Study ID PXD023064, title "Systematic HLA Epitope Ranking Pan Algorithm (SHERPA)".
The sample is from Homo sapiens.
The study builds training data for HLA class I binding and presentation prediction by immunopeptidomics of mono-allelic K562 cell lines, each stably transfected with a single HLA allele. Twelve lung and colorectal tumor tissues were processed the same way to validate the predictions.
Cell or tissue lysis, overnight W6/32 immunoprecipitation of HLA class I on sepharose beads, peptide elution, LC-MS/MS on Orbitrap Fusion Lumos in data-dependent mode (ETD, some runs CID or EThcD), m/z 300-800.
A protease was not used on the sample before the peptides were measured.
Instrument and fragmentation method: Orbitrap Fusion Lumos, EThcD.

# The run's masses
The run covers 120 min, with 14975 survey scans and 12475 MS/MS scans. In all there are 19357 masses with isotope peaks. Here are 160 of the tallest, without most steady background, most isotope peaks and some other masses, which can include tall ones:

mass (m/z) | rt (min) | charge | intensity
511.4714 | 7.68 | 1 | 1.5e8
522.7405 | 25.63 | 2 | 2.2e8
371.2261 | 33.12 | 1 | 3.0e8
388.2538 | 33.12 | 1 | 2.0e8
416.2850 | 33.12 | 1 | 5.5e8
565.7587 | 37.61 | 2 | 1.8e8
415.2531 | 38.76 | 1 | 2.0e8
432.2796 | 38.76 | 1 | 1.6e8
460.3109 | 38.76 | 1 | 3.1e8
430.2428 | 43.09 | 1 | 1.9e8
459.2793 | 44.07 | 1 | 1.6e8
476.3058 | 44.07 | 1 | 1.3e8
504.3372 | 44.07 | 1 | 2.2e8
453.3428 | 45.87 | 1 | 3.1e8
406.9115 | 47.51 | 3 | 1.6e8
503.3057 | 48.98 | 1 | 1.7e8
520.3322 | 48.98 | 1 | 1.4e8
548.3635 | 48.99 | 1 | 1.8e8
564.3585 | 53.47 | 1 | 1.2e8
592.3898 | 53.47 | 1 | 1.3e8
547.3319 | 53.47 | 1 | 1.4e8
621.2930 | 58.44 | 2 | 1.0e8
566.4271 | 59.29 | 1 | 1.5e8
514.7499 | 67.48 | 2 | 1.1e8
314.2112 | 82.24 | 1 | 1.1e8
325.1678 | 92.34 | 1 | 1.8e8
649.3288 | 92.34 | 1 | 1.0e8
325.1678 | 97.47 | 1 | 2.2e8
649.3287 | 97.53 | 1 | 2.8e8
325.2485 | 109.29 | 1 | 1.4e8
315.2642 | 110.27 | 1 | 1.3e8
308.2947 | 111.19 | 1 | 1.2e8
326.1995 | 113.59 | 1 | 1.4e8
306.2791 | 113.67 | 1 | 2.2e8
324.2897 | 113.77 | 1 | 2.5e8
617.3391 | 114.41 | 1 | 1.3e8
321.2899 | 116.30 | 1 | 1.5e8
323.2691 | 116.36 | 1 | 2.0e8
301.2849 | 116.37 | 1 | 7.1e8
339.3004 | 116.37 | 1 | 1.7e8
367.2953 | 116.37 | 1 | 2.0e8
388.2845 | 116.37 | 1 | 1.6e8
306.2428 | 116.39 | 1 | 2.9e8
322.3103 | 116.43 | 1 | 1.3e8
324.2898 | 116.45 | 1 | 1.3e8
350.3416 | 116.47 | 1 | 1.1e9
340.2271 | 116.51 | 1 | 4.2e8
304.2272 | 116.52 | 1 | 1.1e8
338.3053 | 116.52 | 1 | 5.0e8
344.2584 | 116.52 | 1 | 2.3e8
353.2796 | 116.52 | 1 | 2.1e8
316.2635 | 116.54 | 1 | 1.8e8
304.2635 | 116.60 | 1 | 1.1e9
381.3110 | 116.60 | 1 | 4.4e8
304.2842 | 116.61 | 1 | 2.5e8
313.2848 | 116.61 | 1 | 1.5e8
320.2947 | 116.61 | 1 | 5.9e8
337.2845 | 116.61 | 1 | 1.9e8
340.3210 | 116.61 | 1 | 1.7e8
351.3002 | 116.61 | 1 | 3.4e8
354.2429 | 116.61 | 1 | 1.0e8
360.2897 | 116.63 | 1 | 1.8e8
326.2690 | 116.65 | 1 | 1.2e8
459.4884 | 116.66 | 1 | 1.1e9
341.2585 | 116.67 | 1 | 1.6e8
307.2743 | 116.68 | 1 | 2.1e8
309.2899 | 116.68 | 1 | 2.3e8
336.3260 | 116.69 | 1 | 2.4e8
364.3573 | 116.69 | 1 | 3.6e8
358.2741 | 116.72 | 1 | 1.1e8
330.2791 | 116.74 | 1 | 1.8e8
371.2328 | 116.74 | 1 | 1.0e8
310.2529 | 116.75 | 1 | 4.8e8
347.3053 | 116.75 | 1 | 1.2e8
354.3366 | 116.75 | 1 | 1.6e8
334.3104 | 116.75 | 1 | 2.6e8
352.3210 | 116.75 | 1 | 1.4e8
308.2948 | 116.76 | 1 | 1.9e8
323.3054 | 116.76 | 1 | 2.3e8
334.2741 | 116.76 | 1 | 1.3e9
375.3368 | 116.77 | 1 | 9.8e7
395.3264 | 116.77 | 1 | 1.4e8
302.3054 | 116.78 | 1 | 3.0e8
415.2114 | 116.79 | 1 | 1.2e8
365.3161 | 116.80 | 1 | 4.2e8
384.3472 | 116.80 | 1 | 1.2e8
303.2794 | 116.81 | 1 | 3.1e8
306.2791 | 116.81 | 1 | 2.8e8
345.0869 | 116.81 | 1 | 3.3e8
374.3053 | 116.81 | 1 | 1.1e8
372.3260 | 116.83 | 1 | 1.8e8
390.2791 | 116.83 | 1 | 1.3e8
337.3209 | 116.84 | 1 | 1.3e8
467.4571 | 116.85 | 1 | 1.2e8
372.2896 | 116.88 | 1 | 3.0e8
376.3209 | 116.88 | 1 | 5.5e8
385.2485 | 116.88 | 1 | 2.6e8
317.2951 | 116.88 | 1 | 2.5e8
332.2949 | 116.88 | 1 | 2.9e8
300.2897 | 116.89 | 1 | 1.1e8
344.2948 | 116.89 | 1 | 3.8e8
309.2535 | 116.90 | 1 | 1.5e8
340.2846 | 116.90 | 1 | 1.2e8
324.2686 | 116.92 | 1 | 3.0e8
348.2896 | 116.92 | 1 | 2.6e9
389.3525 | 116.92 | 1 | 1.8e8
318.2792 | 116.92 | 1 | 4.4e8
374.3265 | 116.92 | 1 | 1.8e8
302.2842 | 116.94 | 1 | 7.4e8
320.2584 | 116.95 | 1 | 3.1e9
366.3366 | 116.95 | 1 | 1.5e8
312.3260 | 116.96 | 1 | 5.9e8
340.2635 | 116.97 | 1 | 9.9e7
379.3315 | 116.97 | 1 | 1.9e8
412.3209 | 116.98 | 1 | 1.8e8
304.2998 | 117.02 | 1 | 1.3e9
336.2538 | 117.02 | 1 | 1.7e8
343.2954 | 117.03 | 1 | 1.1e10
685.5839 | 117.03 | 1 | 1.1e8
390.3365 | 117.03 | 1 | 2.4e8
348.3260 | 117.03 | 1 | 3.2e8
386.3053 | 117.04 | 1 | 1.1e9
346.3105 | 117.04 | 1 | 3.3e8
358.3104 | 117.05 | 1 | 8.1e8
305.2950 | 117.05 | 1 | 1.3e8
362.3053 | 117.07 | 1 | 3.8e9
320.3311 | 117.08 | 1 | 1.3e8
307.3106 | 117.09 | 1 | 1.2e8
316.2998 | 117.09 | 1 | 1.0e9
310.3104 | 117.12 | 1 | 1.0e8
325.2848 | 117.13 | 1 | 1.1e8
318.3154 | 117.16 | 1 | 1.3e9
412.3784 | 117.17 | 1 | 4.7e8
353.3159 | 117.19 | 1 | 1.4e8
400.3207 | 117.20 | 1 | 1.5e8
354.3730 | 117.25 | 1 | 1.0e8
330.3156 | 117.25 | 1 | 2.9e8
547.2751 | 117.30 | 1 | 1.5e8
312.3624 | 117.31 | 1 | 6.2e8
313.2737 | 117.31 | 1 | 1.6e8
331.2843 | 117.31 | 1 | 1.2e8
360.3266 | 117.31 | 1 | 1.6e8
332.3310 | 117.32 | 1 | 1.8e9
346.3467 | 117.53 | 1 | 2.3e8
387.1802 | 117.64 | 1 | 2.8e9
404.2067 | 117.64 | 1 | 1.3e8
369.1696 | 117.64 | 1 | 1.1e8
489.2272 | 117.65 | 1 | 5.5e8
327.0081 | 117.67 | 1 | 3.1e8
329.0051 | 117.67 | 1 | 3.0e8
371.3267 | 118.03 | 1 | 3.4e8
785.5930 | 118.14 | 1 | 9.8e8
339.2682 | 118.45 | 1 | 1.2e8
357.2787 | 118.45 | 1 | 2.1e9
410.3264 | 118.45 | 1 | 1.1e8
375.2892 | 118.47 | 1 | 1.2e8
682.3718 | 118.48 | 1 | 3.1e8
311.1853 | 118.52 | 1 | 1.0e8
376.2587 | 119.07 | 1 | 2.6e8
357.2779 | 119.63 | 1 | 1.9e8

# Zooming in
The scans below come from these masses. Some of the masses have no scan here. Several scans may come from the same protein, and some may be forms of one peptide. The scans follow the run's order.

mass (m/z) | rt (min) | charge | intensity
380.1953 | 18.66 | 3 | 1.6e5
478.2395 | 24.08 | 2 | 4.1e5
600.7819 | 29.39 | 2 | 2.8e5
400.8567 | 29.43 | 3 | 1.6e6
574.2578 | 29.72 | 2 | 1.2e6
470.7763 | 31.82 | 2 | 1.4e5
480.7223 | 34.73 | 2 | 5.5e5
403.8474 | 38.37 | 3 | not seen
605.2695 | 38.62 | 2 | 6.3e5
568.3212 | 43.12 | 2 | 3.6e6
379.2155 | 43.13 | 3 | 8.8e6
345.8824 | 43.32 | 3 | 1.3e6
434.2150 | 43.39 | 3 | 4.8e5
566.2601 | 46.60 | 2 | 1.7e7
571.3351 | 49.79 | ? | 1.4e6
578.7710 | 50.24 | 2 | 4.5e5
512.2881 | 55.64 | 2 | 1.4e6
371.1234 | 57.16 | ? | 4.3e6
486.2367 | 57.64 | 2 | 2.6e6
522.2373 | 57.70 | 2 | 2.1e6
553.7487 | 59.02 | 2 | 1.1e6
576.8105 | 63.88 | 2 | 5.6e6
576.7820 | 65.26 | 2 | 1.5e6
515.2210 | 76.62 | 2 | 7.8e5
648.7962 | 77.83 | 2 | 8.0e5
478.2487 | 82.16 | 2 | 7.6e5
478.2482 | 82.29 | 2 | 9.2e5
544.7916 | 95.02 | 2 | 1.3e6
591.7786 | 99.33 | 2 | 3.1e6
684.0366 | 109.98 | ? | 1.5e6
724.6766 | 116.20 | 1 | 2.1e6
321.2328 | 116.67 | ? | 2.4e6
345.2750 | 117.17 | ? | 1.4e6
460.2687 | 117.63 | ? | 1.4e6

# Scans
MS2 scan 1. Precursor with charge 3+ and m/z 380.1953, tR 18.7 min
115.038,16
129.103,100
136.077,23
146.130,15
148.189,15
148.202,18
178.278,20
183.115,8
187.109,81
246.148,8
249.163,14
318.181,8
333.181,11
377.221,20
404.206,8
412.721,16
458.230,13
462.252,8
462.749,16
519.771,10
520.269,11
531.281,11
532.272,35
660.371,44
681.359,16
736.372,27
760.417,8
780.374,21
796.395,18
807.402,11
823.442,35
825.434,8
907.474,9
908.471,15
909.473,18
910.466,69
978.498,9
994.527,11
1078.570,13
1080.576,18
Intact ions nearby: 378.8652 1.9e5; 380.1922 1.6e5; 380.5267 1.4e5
Fragment assignments: 246.148 (y2 +QV); 333.181 (y3 +S); 681.359 (y6 +GKY); 796.395 (y7 +D); 462.749 (y8 2+ +K); 780.374 (z7); 908.471 (z8 +K); 458.230 (b4); 660.371 (c6); 823.442 (c7 +Y); 910.466 (c8 +S); 519.771 (c9 2+ +Q); 909.473 (z8+H); 187.109 (a2); 136.077 (imm. Y); 520.269 (c9 2+ iso1)
Assignment: DVKDGKYSQV - 99%

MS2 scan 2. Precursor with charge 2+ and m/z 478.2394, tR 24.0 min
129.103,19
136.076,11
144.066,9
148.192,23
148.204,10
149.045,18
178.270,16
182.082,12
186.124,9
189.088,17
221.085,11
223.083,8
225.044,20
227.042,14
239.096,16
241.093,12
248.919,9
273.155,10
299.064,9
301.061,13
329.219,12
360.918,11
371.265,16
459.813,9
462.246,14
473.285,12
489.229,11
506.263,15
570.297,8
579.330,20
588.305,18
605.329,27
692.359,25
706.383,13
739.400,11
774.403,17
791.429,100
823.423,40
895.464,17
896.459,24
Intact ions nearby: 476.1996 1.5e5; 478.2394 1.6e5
Fragment assignments: 182.082 (y1 +Y); 739.400 (y7); 579.330 (z5); 489.229 (b5); 588.305 (b6 +V); 774.403 (b8 +SV); 506.263 (c5); 605.329 (c6 +V); 692.359 (c7 +S); 791.429 (c8 +V); 823.423 (y8-NH3); 570.297 (b6-H2O); 189.088 (a2); 186.124 (internal GK); 273.155 (internal SGK); 136.076 (imm. Y)
Assignment: DTSGKVSVY - 99%

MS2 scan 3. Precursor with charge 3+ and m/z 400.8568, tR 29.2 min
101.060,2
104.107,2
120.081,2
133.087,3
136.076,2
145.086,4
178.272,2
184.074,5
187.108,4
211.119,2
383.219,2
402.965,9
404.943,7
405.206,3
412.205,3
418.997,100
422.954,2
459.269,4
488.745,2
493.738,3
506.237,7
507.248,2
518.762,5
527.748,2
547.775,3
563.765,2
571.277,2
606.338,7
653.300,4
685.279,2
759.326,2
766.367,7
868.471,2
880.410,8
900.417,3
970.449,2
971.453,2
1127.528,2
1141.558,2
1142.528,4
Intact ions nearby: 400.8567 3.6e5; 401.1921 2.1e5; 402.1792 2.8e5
Fragment assignments: 759.326 (y5); 493.738 (y7 2+ +AR); 970.449 (z7); 459.269 (c4); 606.338 (c5 +F); 766.367 (c6 +C(cam)); 880.410 (c7 +N); 518.762 (c8 2+ +R); 900.417 (z6+H); 971.453 (z7+H); 187.108 (a2); 120.081 (imm. F); 136.076 (imm. Y)
Assignment: DVARFC(cam)NRY - 99%

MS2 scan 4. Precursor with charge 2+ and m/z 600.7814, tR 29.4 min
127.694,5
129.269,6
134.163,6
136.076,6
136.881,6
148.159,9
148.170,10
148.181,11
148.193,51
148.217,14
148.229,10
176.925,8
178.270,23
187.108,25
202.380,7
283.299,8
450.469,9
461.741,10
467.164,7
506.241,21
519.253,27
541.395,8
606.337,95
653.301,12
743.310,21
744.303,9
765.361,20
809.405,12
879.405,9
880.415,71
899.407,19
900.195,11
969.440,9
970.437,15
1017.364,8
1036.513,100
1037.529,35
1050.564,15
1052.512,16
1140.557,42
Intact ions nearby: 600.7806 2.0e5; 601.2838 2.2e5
The same neutral mass as scan 3, in a different charge state and at about the same time. The peaks in common include scan 3's c5, c7 and z7.
Fragment assignments: 743.310 (z5); 899.407 (z6 +R); 970.437 (z7 +A); 606.337 (c5); 880.415 (c7 +C(cam)N); 1036.513 (c8 +R); 969.440 (y7-NH3); 765.361 (c6-H); 879.405 (c7-H); 187.108 (a2); 136.076 (imm. Y)
Assignment: DVARFC(cam)NRY - 99%

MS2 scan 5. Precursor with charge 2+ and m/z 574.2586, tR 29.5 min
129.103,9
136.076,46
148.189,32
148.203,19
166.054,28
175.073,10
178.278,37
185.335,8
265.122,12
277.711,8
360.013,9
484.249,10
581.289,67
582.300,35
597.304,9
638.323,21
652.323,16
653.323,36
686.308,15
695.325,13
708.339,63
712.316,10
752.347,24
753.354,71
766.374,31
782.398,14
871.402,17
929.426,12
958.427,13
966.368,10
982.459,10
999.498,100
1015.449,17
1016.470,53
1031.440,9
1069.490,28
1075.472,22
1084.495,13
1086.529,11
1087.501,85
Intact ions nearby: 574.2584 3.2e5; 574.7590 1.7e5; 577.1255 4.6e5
Fragment assignments: 166.054 (y1 +M(ox)); 265.122 (y2 +V); 597.304 (y5 +KGF); 782.398 (y7 +QG); 581.289 (z5); 766.374 (z7 +QG); 929.426 (z8 +Y); 1016.470 (z9 +S); 982.459 (b9); 753.354 (c7); 999.498 (c9 +FV); 1015.449 (y9-NH3); 582.300 (z5+H); 695.325 (c6-H); 752.347 (c7-H); 175.073 (a2); 136.076 (imm. Y)
Assignment: DSYQGKGFVM(ox) - 99%

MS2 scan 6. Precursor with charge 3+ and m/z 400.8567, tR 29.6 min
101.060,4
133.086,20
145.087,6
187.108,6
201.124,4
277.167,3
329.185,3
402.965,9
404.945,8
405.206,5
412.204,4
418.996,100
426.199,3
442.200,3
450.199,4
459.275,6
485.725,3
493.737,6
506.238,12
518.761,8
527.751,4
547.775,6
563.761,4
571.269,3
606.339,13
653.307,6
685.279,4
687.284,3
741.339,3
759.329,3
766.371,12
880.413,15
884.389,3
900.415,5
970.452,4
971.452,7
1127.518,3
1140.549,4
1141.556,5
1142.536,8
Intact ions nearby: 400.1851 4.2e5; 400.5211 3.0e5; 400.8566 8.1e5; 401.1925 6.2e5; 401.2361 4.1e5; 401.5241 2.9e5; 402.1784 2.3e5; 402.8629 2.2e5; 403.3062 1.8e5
The same neutral mass as scan 4, at another charge and at about the same time. The peaks in common include that scan's c5, c7 and z7.
Fragment assignments: 759.329 (y5); 493.737 (y7 2+ +AR); 970.452 (z7); 485.725 (z7 2+); 459.275 (c4); 606.339 (c5 +F); 766.371 (c6 +C(cam)); 880.413 (c7 +N); 518.761 (c8 2+ +R); 900.415 (z6+H); 971.452 (z7+H); 187.108 (a2)
Assignment: DVARFC(cam)NRY - 99%

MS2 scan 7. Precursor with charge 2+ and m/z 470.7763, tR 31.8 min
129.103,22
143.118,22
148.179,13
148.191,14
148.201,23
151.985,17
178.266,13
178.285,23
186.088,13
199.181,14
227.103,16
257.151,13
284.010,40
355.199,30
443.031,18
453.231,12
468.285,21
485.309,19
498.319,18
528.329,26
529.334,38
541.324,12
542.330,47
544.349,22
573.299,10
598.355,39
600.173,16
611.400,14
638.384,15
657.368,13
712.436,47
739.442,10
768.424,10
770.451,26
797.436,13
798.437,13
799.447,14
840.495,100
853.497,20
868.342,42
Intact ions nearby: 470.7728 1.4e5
Fragment assignments: 544.349 (y5); 770.451 (y7 +PE); 528.329 (z5); 657.368 (z6 +E); 853.497 (z8 +VP); 638.384 (b6); 542.330 (c5); 712.436 (c7 +IG); 840.495 (c8 +Q); 529.334 (z5+H); 541.324 (c5-H); 143.118 (a2); 355.199 (internal PEK); 468.285 (internal PEKI)
Assignment: AVPEKIGQV - 99%

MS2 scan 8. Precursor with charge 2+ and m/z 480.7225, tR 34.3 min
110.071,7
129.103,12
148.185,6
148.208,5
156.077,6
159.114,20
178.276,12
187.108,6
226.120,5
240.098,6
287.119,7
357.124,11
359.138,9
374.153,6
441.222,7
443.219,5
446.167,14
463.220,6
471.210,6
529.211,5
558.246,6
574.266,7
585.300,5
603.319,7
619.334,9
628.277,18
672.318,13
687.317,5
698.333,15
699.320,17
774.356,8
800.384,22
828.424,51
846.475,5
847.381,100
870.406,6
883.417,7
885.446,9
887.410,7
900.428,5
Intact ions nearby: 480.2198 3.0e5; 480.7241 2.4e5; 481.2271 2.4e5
Fragment assignments: 287.119 (y2 +HM); 374.153 (y3 +S); 574.266 (y5 +IS); 774.356 (y7 +AE); 558.246 (z5); 187.108 (b2 +SV); 828.424 (c8); 359.138 (z3+H); 159.114 (a2); 110.071 (imm. H)
Assignment: SVAEISSHM - 90%

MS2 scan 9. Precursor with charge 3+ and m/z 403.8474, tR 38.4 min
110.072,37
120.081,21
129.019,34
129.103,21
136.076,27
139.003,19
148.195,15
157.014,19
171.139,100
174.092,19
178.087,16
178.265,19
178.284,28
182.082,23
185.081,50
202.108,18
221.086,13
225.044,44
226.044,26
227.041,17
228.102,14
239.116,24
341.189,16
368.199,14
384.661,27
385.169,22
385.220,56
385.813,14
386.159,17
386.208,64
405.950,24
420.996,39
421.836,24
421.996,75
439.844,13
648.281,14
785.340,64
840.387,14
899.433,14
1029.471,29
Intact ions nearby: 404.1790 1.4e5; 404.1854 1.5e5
Fragment assignments: 182.082 (y1 +Y); 840.387 (y7); 239.116 (b2 +HT); 384.661 (b7 2+); 648.281 (c6); 785.340 (c7 +H); 110.072 (imm. H); 120.081 (imm. F); 136.076 (imm. Y)
Assignment: HTMSSSHLFY - 85%

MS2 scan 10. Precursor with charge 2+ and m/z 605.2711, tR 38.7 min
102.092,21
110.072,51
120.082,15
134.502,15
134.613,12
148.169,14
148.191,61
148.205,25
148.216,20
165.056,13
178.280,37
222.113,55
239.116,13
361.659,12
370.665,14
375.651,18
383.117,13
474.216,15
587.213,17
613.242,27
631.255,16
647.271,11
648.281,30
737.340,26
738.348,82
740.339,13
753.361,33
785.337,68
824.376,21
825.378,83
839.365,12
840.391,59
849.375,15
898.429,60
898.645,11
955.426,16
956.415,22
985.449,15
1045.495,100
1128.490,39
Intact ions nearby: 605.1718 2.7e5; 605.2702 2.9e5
Same neutral mass as scan 9, at another charge and at about the same time. Recurring here: that scan's b2, c6, c7 and y7.
Fragment assignments: 753.361 (y6); 840.391 (y7 +S); 737.340 (z6); 824.376 (z7 +S); 955.426 (z8 +M); 239.116 (b2 +HT); 631.255 (b6); 474.216 (c4); 648.281 (c6 +SS); 785.337 (c7 +H); 898.429 (c8 +L); 1045.495 (c9 +F); 738.348 (z6+H); 825.378 (z7+H); 613.242 (b6-H2O); 375.651 (b7-H2O 2+); 647.271 (c6-H); 110.072 (imm. H); 120.082 (imm. F)
Assignment: HTMSSSHLFY - 99%

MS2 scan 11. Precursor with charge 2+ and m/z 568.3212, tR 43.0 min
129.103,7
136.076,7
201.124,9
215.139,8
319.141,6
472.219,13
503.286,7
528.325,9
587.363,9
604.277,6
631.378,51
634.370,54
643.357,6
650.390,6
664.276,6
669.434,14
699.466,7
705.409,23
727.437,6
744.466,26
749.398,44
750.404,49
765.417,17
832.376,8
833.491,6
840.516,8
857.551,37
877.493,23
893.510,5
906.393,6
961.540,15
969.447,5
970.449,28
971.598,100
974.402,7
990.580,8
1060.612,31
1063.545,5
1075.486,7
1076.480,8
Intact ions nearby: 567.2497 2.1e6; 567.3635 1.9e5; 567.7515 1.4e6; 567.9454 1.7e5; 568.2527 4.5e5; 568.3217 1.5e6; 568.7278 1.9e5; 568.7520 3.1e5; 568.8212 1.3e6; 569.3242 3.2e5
Fragment assignments: 650.390 (y5); 765.417 (y6 +D); 893.510 (y7 +K); 634.370 (z5); 749.398 (z6 +D); 877.493 (z7 +K); 990.580 (z8 +I); 727.437 (b6); 840.516 (b7 +L); 503.286 (c4); 631.378 (c5 +K); 744.466 (c6 +L); 857.551 (c7 +L); 971.598 (c8 +N); 750.404 (z6+H); 215.139 (a2); 136.076 (imm. Y)
Assignment: EIKDKLLNY - 99%

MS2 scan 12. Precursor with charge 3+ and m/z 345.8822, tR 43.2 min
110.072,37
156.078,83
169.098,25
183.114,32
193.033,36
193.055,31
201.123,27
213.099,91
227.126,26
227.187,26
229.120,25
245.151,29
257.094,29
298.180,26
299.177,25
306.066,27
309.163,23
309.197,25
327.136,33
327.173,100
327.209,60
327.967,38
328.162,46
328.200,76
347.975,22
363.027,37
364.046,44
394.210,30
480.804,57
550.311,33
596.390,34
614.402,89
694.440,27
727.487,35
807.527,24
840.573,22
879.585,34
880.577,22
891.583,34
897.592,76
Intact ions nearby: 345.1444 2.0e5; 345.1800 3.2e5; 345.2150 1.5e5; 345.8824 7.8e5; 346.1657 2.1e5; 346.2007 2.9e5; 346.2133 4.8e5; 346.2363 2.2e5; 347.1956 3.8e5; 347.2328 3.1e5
Fragment assignments: 156.078 (y1 +H); 213.099 (y2 +G); 694.440 (y6); 807.527 (y7 +I); 229.120 (b2 +EV); 614.402 (c5); 727.487 (c6 +I); 840.573 (c7 +I); 897.592 (c8 +G); 891.583 (z8+H); 201.123 (a2); 110.072 (imm. H)
Assignment: EVIVRIIGH - 95%

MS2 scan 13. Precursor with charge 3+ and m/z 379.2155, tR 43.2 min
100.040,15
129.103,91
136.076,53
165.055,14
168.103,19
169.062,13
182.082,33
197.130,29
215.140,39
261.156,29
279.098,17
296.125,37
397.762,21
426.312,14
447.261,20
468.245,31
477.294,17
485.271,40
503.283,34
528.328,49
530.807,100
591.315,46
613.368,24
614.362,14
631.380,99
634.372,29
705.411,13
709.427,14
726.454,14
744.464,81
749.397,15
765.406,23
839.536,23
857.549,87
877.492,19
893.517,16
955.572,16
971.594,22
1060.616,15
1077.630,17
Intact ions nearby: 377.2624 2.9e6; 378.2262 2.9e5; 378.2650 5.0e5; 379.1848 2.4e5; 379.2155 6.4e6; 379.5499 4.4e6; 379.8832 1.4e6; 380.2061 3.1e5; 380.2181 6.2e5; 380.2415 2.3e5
The same neutral mass as scan 11, at another charge and at about the same time. Shared peaks include that scan's c5, c6, c7, c8, y7, z5, z6 and z7.
Fragment assignments: 182.082 (y1 +Y); 296.125 (y2 +N); 893.517 (y7); 447.261 (y7 2+); 634.372 (z5); 749.397 (z6 +D); 877.492 (z7 +K); 503.283 (c4); 631.380 (c5 +K); 744.464 (c6 +L); 857.549 (c7 +L); 971.594 (c8 +N); 279.098 (y2-NH3); 468.245 (b4-H2O); 709.427 (b6-H2O); 215.140 (a2); 136.076 (imm. Y)
Assignment: EIKDKLLNY - 99%

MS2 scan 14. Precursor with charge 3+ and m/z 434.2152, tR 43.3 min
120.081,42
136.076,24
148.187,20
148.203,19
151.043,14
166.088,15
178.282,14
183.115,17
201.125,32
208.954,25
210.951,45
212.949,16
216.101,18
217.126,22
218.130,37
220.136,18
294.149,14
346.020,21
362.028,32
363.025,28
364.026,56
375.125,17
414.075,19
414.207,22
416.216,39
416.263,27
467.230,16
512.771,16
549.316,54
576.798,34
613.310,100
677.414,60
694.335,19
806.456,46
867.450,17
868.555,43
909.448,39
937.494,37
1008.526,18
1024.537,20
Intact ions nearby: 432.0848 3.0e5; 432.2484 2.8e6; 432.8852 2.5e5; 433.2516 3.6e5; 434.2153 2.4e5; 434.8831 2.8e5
Fragment assignments: 166.088 (y1 +F); 294.149 (y2 +Q); 909.448 (z7); 549.316 (c4); 677.414 (c5 +K); 806.456 (c6 +E); 937.494 (c7 +M); 1024.537 (c8 +S); 512.771 (c8 2+); 576.798 (c9 2+ +Q); 201.125 (a2); 120.081 (imm. F)
Assignment: EVFRKEMSQF - 99%

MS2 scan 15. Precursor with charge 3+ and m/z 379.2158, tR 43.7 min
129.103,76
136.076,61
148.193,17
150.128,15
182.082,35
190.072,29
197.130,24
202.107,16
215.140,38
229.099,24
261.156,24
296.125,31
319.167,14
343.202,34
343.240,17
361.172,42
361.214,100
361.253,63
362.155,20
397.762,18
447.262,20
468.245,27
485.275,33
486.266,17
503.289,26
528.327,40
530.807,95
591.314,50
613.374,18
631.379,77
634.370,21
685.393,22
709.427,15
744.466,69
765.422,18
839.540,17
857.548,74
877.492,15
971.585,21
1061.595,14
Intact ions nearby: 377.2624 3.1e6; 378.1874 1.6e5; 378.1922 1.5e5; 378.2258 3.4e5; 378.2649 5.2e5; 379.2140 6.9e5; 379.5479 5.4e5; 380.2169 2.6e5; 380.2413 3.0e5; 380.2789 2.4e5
Same precursor as scan 13. The peaks in common include scan 13's c6, c7, c8, y1, y2, y7 2+, z5 and z7.
Fragment assignments: 182.082 (y1 +Y); 296.125 (y2 +N); 765.422 (y6); 447.262 (y7 2+ +K); 634.370 (z5); 877.492 (z7 +KD); 503.289 (c4); 631.379 (c5 +K); 744.466 (c6 +L); 857.548 (c7 +L); 971.585 (c8 +N); 468.245 (b4-H2O); 709.427 (b6-H2O); 215.140 (a2); 136.076 (imm. Y)
Assignment: EIKDKLLNY - 99%

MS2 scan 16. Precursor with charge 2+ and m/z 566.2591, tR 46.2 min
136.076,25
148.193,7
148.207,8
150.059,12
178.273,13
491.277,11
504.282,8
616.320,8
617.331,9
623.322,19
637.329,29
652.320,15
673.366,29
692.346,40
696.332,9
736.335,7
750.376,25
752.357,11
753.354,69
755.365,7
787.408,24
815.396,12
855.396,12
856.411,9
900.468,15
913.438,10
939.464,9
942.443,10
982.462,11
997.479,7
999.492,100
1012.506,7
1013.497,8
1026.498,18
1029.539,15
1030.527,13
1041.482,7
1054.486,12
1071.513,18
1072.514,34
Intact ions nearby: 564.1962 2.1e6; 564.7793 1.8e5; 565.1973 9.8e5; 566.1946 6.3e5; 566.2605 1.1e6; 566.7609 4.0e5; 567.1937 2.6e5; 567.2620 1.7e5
Relative to scan 5, the neutral mass is about 16.00 Da lighter. The peaks in common include that scan's b9, c7 and c9. Moved by the same mass: that scan's y1 to 150.059, z7 to 750.376, z8 to 913.438.
Fragment assignments: 150.059 (y1 +M); 750.376 (z7); 913.438 (z8 +Y); 982.462 (b9); 696.332 (c6); 753.354 (c7 +G); 999.492 (c9 +FV); 623.322 (z6+H); 136.076 (imm. Y)
Assignment: DSYQGKGFVM - 99%

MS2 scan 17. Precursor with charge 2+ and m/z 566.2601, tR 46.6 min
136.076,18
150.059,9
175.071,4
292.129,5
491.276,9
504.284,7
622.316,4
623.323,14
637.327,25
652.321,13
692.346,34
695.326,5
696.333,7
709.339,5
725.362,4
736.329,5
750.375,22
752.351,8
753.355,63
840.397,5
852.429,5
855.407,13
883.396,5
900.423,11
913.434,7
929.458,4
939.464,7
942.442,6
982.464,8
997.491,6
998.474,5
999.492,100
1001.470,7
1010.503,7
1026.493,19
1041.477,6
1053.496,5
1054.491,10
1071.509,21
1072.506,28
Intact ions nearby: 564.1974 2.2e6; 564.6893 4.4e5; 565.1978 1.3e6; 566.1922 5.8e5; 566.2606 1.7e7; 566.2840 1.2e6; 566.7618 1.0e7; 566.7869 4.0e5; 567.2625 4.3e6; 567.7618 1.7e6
The same precursor as scan 16 and at about the same time. The peaks in common include scan 16's b9, c6, c7, c9, y1, z7 and z8.
Fragment assignments: 150.059 (y1 +M); 929.458 (y8); 622.316 (z6); 750.375 (z7 +Q); 913.434 (z8 +Y); 736.329 (b7); 883.396 (b8 +F); 982.464 (b9 +V); 696.333 (c6); 753.355 (c7 +G); 900.423 (c8 +F); 999.492 (c9 +V); 998.474 (y9-H2O); 623.323 (z6+H); 695.326 (c6-H); 752.351 (c7-H); 175.071 (a2); 855.407 (a8); 292.129 (internal YQ); 136.076 (imm. Y)
Assignment: DSYQGKGFVM - 99%

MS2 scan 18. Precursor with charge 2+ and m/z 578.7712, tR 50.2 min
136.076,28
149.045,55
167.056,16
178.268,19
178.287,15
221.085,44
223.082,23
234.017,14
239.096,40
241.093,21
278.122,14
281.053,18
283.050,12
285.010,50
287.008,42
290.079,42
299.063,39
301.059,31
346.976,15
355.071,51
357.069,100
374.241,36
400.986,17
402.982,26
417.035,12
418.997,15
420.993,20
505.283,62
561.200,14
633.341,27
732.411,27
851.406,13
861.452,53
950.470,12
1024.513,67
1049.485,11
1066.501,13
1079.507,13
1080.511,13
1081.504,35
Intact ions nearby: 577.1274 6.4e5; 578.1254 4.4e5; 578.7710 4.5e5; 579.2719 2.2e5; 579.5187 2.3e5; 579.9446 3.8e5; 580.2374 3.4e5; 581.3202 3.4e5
Fragment assignments: 374.241 (c3 +EVK); 505.283 (c4 +M); 633.341 (c5 +Q); 732.411 (c6 +V); 861.452 (c7 +E); 1024.513 (c8 +Y); 136.076 (imm. Y)
Assignment: EVKMQVEYM - 99%

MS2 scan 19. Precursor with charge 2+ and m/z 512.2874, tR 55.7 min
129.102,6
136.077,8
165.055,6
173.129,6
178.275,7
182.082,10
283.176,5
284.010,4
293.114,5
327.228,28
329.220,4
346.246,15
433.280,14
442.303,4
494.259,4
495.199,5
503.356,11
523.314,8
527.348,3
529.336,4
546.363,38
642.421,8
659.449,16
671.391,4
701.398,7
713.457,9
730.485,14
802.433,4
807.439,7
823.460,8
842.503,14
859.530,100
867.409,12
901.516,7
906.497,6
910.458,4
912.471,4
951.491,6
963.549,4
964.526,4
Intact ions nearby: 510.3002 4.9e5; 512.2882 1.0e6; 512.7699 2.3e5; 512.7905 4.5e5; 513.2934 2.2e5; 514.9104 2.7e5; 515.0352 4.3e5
Fragment assignments: 182.082 (y1 +Y); 823.460 (y7); 807.439 (z7); 329.220 (b3 +TVK); 529.336 (b5 +SI); 642.421 (b6 +L); 713.457 (b7 +A); 842.503 (b8 +E); 346.246 (c3 +TVK); 433.280 (c4 +S); 546.363 (c5 +I); 659.449 (c6 +L); 730.485 (c7 +A); 859.530 (c8 +E); 293.114 (y2-H2O); 173.129 (a2); 442.303 (internal KSIL); 136.077 (imm. Y)
Assignment: TVKSILAEY - 99%

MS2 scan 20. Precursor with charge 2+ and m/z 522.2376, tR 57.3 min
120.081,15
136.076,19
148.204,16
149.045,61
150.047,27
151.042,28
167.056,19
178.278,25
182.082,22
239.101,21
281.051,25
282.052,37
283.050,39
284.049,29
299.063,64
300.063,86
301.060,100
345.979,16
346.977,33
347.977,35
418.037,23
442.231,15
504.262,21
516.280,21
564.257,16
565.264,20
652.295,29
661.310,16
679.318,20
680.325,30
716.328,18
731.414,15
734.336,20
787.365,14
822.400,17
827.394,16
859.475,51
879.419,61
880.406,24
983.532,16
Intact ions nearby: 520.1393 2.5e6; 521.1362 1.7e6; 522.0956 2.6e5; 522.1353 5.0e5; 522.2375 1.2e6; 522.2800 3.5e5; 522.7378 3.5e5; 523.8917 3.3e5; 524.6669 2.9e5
Fragment assignments: 182.082 (y1 +Y); 239.101 (y2 +G); 680.325 (y7); 827.394 (y8 +F); 734.336 (b7); 565.264 (c5); 652.295 (c6 +S); 822.400 (c8 +VA); 879.419 (c9 +G); 716.328 (b7-H2O); 787.365 (b8-H2O); 564.257 (c5-H); 442.231 (internal PSSVA); 120.081 (imm. F); 136.076 (imm. Y)
Assignment: ESFPSSVAGY - 99%

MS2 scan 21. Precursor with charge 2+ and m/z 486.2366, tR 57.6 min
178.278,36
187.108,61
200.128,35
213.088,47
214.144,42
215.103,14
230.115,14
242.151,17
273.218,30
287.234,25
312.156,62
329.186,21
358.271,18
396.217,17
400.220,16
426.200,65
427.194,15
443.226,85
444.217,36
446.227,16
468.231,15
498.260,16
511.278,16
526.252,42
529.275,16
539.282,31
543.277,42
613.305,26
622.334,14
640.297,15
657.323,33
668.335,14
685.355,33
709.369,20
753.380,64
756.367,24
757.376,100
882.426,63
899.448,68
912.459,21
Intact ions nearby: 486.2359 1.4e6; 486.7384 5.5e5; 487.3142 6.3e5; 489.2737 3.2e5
Fragment assignments: 446.227 (y4); 757.376 (y7 +PDV); 529.275 (z5); 215.103 (b2 +DV); 312.156 (b3 +P); 526.252 (b5 +DV); 640.297 (b6 +N); 753.380 (b7 +L); 882.426 (b8 +E); 329.186 (c3 +DVP); 543.277 (c5 +DV); 657.323 (c6 +N); 899.448 (c8 +LE); 187.108 (a2); 498.260 (a5); 213.088 (internal PD); 426.200 (internal PDVN); 539.282 (internal PDVNL)
Assignment: DVPDVNLEA - 99%

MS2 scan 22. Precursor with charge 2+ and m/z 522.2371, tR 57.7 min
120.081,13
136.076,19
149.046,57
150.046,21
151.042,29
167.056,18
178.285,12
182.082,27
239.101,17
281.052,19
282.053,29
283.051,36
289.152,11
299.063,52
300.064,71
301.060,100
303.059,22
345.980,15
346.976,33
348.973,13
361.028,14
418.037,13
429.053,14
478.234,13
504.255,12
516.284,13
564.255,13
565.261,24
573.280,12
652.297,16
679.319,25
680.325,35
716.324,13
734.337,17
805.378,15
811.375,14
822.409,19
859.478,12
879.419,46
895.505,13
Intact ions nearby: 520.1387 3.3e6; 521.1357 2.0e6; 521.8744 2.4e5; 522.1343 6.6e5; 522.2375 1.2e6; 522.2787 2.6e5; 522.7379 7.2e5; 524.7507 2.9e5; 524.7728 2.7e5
Same precursor as scan 20 and at about the same time. Recurring here: that scan's b7, c5, c6, c8, c9, y1, y2 and y7.
Fragment assignments: 182.082 (y1 +Y); 239.101 (y2 +G); 680.325 (y7); 811.375 (z8); 734.337 (b7); 805.378 (b8 +A); 478.234 (c4); 565.261 (c5 +S); 652.297 (c6 +S); 822.409 (c8 +VA); 879.419 (c9 +G); 716.324 (b7-H2O); 564.255 (c5-H); 120.081 (imm. F); 136.076 (imm. Y)
Assignment: ESFPSSVAGY - 99%

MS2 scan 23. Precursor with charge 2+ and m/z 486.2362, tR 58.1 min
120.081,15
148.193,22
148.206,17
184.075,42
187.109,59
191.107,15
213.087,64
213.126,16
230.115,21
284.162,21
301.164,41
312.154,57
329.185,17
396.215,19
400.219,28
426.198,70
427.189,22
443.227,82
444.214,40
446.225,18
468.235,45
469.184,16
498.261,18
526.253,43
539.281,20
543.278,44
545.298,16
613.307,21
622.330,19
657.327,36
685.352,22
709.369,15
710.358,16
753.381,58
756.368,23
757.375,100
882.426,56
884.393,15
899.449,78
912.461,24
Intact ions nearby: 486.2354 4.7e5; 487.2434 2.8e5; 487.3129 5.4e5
Same precursor as scan 21 and at about the same time. Shared peaks include scan 21's b7, b8, c3, c5, c6, c8, y4 and y7.
Fragment assignments: 446.225 (y4); 545.298 (y5 +V); 757.375 (y7 +PD); 312.154 (b3 +DVP); 427.189 (b4 +D); 526.253 (b5 +V); 753.381 (b7 +NL); 882.426 (b8 +E); 329.185 (c3 +DVP); 444.214 (c4 +D); 543.278 (c5 +V); 657.327 (c6 +N); 899.449 (c8 +LE); 187.109 (a2); 284.162 (a3); 498.261 (a5); 213.087 (internal PD); 426.198 (internal PDVN); 539.281 (internal PDVNL)
Assignment: DVPDVNLEA - 99%

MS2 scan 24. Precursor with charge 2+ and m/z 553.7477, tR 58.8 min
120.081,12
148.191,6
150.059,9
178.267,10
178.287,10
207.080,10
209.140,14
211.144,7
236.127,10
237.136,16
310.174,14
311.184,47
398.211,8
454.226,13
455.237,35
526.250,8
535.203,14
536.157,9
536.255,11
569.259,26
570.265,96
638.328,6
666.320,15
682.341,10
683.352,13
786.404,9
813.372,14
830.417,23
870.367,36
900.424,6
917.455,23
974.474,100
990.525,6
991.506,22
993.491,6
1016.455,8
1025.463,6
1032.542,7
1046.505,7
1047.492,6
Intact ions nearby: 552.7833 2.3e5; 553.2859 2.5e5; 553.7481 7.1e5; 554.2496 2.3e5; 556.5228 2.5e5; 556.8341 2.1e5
Fragment assignments: 150.059 (y1 +M); 207.080 (y2 +G); 870.367 (y9); 237.136 (b2 +HV); 666.320 (b7); 900.424 (b9 +FS); 311.184 (c3 +HVG); 398.211 (c4 +S); 455.237 (c5 +G); 570.265 (c6 +D); 683.352 (c7 +L); 830.417 (c8 +F); 917.455 (c9 +S); 974.474 (c10 +G); 536.255 (y5-H2O); 310.174 (c3-H); 454.226 (c5-H); 569.259 (c6-H); 682.341 (c7-H); 209.140 (a2); 638.328 (a7); 120.081 (imm. F)
Assignment: HVGSGDLFSGM - 99%

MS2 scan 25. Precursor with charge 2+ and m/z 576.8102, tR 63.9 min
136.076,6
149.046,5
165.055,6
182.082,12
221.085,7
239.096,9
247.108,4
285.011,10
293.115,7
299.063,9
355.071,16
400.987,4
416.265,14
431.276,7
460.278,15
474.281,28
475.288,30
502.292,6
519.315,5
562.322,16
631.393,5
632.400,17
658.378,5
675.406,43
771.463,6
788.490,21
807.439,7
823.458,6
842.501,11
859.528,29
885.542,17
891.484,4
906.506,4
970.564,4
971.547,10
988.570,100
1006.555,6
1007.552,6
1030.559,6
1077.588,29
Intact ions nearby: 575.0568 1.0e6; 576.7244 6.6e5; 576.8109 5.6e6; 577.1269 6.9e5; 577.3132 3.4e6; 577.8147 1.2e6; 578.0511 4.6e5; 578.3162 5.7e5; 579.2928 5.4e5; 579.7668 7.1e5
Relative to scan 19, the neutral mass is about 129.05 Da heavier. The peaks in common include scan 19's y1, y7 and z7. Moved by the same mass: that scan's b5 to 658.378 (b6 here), b6 to 771.463 (b7 here), b7 to 842.501 (b8 here), b8 to 971.547 (b9 here), c3 to 475.288 (c4 here).
Fragment assignments: 182.082 (y1 +Y); 823.458 (y7); 807.439 (z7); 906.506 (z8 +V); 1007.552 (z9 +T); 658.378 (b6); 771.463 (b7 +L); 842.501 (b8 +A); 971.547 (b9 +E); 475.288 (c4); 562.322 (c5 +S); 675.406 (c6 +I); 788.490 (c7 +L); 859.528 (c8 +A); 988.570 (c9 +E); 293.115 (y2-H2O); 1006.555 (y9-NH3); 474.281 (c4-H); 136.076 (imm. Y)
Assignment: ETVKSILAEY - 99%

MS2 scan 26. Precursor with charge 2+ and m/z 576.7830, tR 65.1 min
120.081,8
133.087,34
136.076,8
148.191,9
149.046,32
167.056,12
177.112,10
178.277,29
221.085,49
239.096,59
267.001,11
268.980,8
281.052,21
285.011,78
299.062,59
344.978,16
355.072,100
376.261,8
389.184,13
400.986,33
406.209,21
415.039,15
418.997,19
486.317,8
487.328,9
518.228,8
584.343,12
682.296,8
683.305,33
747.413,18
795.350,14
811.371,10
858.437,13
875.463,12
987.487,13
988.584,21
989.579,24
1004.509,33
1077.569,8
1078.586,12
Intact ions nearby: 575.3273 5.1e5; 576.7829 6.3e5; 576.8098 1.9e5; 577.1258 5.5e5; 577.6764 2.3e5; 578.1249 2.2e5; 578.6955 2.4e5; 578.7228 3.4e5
Fragment assignments: 683.305 (y5); 811.371 (y6 +Q); 795.350 (z6); 858.437 (b7); 987.487 (b8 +E); 584.343 (c5); 747.413 (c6 +Y); 875.463 (c7 +Q); 1004.509 (c8 +E); 120.081 (imm. F); 136.076 (imm. Y)
Assignment: EVIQPYQEF - 99%

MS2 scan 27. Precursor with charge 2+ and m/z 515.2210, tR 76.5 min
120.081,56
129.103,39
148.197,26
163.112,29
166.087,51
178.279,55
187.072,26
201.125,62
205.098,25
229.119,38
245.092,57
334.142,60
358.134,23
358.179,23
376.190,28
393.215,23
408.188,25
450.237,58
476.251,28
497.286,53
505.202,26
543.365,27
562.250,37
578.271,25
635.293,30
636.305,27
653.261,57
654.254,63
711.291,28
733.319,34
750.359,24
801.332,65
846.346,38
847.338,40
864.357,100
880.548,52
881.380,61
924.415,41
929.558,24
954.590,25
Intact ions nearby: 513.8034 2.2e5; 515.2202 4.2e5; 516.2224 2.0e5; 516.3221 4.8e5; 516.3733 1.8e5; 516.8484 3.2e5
Fragment assignments: 166.087 (y1 +F); 654.254 (y6); 801.332 (y7 +F); 229.119 (b2 +EV); 376.190 (b3 +F); 562.250 (b5 +GE); 733.319 (b7 +GN); 864.357 (b8 +M); 393.215 (c3 +EVF); 450.237 (c4 +G); 636.305 (c6 +EG); 881.380 (c8 +NM); 358.179 (b3-H2O); 846.346 (b8-H2O); 847.338 (b8-NH3); 578.271 (c5-H); 635.293 (c6-H); 201.125 (a2); 187.072 (internal GE); 205.098 (internal FG); 334.142 (internal FGE); 358.134 (internal GEGN); 120.081 (imm. F)
Assignment: EVFGEGNMF - 99%

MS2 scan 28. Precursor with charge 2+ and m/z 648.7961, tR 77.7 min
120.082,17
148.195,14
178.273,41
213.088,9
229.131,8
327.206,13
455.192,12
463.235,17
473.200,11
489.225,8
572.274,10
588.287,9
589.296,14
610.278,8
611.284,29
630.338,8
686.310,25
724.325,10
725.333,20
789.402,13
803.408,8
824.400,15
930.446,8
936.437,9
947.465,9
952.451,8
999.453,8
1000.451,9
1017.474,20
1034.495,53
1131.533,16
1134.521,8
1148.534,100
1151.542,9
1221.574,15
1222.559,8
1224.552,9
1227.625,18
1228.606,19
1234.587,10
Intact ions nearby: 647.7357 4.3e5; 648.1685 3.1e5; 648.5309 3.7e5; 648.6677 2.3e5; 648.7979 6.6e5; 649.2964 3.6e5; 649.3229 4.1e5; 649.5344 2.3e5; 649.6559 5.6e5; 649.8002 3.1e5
Fragment assignments: 611.284 (y5); 725.333 (y6 +N); 824.400 (y7 +V); 952.451 (y8 +Q); 936.437 (z8); 1151.542 (z10 +TN); 473.200 (b4); 572.274 (b5 +V); 686.310 (b6 +N); 930.446 (b8 +PF); 1017.474 (b9 +S); 1131.533 (b10 +N); 589.296 (c5); 947.465 (c8 +NPF); 1034.495 (c9 +S); 1148.534 (c10 +N); 213.088 (b2-H2O); 455.192 (b4-H2O); 999.453 (b9-H2O); 1000.451 (b9-NH3); 588.287 (c5-H); 120.082 (imm. F)
Assignment: ETNQVNPFSNF - 99%

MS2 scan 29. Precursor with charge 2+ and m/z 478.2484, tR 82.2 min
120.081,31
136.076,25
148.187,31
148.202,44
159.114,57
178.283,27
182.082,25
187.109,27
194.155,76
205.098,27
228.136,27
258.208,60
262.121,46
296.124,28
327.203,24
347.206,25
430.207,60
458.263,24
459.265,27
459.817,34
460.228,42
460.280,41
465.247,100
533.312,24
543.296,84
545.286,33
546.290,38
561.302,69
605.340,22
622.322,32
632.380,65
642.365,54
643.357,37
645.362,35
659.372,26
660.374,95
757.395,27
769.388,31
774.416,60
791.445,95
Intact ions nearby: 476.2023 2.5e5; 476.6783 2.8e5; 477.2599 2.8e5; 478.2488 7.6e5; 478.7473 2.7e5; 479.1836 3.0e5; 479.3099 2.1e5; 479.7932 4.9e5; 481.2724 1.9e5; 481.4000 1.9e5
Fragment assignments: 182.082 (y1 +Y); 296.124 (y2 +N); 622.322 (y6); 769.388 (y7 +F); 187.109 (b2 +SV); 561.302 (b6); 660.374 (b7 +V); 774.416 (b8 +N); 465.247 (c5); 791.445 (c8 +LVN); 430.207 (b5-H2O); 543.296 (b6-H2O); 642.365 (b7-H2O); 757.395 (b8-NH3); 159.114 (a2); 533.312 (a6); 632.380 (a7); 205.098 (internal FG); 228.136 (internal GGL); 262.121 (internal FGG); 327.203 (internal LVN); 120.081 (imm. F); 136.076 (imm. Y)
Assignment: SVFGGLVNY - 99%

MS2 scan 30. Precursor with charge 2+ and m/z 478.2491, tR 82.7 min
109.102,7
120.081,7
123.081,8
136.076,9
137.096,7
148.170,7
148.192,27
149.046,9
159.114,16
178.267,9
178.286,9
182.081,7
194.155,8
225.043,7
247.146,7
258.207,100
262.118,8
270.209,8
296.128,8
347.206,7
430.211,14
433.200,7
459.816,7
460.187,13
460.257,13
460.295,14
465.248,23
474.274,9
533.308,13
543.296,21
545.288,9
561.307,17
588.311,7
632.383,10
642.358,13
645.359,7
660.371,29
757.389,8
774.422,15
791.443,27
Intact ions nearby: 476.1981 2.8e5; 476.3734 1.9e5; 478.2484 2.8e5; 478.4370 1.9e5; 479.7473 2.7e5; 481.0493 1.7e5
Same precursor as scan 29. Recurring here: that scan's b6, b7, b8, c5, c8, y1 and y2.
Fragment assignments: 182.081 (y1 +Y); 296.128 (y2 +N); 561.307 (b6); 660.371 (b7 +V); 774.422 (b8 +N); 465.248 (c5); 791.443 (c8 +LVN); 430.211 (b5-H2O); 543.296 (b6-H2O); 642.358 (b7-H2O); 757.389 (b8-NH3); 159.114 (a2); 533.308 (a6); 632.383 (a7); 262.118 (internal FGG); 120.081 (imm. F); 136.076 (imm. Y)
Assignment: SVFGGLVNY - 98%

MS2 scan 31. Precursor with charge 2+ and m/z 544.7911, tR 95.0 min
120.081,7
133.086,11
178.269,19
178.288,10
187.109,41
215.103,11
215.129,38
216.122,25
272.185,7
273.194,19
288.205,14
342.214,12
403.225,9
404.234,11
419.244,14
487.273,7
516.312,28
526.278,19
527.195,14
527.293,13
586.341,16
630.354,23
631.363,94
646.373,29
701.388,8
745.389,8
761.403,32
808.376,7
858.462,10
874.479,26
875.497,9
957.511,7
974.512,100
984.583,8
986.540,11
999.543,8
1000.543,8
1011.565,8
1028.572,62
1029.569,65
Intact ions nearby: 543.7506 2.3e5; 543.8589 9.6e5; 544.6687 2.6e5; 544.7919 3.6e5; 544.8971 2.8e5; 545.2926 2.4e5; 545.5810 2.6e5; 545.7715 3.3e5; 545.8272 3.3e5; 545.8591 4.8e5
Fragment assignments: 288.205 (y2 +RL); 419.244 (y3 +M); 646.373 (y5 +NI); 761.403 (y6 +D); 874.479 (y7 +I); 487.273 (y8 2+ +V); 272.185 (z2 +RL); 403.225 (z3 +M); 516.312 (z4 +I); 630.354 (z5 +N); 745.389 (z6 +D); 858.462 (z7 +I); 215.103 (b2 +DV); 974.512 (c8); 273.194 (z2+H); 404.234 (z3+H); 631.363 (z5+H); 187.109 (a2)
Assignment: DVIDNIMRL - 99%

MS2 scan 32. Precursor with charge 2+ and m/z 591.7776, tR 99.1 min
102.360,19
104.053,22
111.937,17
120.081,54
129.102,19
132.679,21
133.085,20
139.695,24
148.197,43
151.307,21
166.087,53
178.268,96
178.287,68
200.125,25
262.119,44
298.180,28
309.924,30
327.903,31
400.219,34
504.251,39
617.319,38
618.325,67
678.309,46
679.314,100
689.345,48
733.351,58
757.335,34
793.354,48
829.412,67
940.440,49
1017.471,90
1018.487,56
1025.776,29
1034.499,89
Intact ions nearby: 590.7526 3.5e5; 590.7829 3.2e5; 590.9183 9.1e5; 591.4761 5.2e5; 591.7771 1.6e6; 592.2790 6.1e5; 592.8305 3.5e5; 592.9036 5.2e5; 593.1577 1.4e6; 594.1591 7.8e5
Fragment assignments: 166.087 (y1 +F); 679.314 (y6); 793.354 (y7 +N); 504.251 (b4); 829.412 (b7 +PDI); 1017.471 (b9 +GM); 618.325 (c5); 733.351 (c6 +D); 1034.499 (c9 +IGM); 617.319 (c5-H); 262.119 (internal FN); 104.053 (imm. M); 120.081 (imm. F)
Assignment: EIFNPDIGMF - 99%

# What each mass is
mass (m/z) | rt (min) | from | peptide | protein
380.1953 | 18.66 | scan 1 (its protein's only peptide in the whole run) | DVKDGKYSQV | RPS18 (rests on one peptide)
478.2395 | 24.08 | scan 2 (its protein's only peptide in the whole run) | DTSGKVSVY | ITFG2 (rests on one peptide)
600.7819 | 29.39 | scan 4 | DVARFC(cam)NRY | SNRNP200
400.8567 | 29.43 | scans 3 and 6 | DVARFC(cam)NRY | SNRNP200
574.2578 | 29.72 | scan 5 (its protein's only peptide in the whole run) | DSYQGKGFVM(ox) | NECTIN2 (rests on one peptide)
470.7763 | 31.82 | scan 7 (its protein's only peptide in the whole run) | AVPEKIGQV | LNPEP (rests on one peptide)
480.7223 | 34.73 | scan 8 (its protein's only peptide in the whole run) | SVAEISSHM | PCNT (rests on one peptide)
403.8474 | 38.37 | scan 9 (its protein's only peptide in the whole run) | HTMSSSHLFY | IGF1 (rests on one peptide)
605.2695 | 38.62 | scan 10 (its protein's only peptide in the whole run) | HTMSSSHLFY | IGF1 (rests on one peptide)
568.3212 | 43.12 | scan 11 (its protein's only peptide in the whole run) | EIKDKLLNY | NUDT12 (rests on one peptide)
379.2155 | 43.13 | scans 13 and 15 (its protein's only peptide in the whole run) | EIKDKLLNY | NUDT12 (rests on one peptide)
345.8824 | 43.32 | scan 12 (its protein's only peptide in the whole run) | EVIVRIIGH | IGF2BP2 (rests on one peptide)
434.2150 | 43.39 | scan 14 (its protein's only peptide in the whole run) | EVFRKEMSQF | SETD2 (rests on one peptide)
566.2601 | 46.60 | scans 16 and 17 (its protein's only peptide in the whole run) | DSYQGKGFVM | NECTIN2 (rests on one peptide)
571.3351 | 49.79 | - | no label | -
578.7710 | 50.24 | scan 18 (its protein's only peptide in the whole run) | EVKMQVEYM | INTS11 (rests on one peptide)
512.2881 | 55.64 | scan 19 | TVKSILAEY | DRG1
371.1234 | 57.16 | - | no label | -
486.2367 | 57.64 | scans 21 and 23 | DVPDVNLEA | AHNAK
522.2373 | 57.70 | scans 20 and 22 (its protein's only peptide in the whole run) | ESFPSSVAGY | CDK13 (rests on one peptide)
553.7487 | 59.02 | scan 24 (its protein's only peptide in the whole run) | HVGSGDLFSGM | CDC42SE2 (rests on one peptide)
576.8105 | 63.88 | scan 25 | ETVKSILAEY | DRG1
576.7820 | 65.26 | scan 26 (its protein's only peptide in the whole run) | EVIQPYQEF | PPIP5K1 (rests on one peptide)
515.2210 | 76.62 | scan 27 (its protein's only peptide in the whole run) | EVFGEGNMF | USP24 (rests on one peptide)
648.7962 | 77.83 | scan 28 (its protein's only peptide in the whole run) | ETNQVNPFSNF | TMPO (rests on one peptide)
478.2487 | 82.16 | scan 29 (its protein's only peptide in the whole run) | SVFGGLVNY | SNAP29 (rests on one peptide)
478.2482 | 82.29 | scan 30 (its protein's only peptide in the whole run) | SVFGGLVNY | SNAP29 (rests on one peptide)
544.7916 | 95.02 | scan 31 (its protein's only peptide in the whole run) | DVIDNIMRL | TFEB (rests on one peptide)
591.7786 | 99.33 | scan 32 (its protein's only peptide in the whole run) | EIFNPDIGMF | UBE3A (rests on one peptide)
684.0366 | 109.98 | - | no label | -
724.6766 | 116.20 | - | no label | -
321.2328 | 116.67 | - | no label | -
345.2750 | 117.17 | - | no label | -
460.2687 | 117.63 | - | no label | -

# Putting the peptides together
- Scans 19 and 25: 2 peptides of Developmentally-regulated GTP-binding protein 1 (DRG1, Q9Y295). These scans cover residues 203-212 of its 367 residues.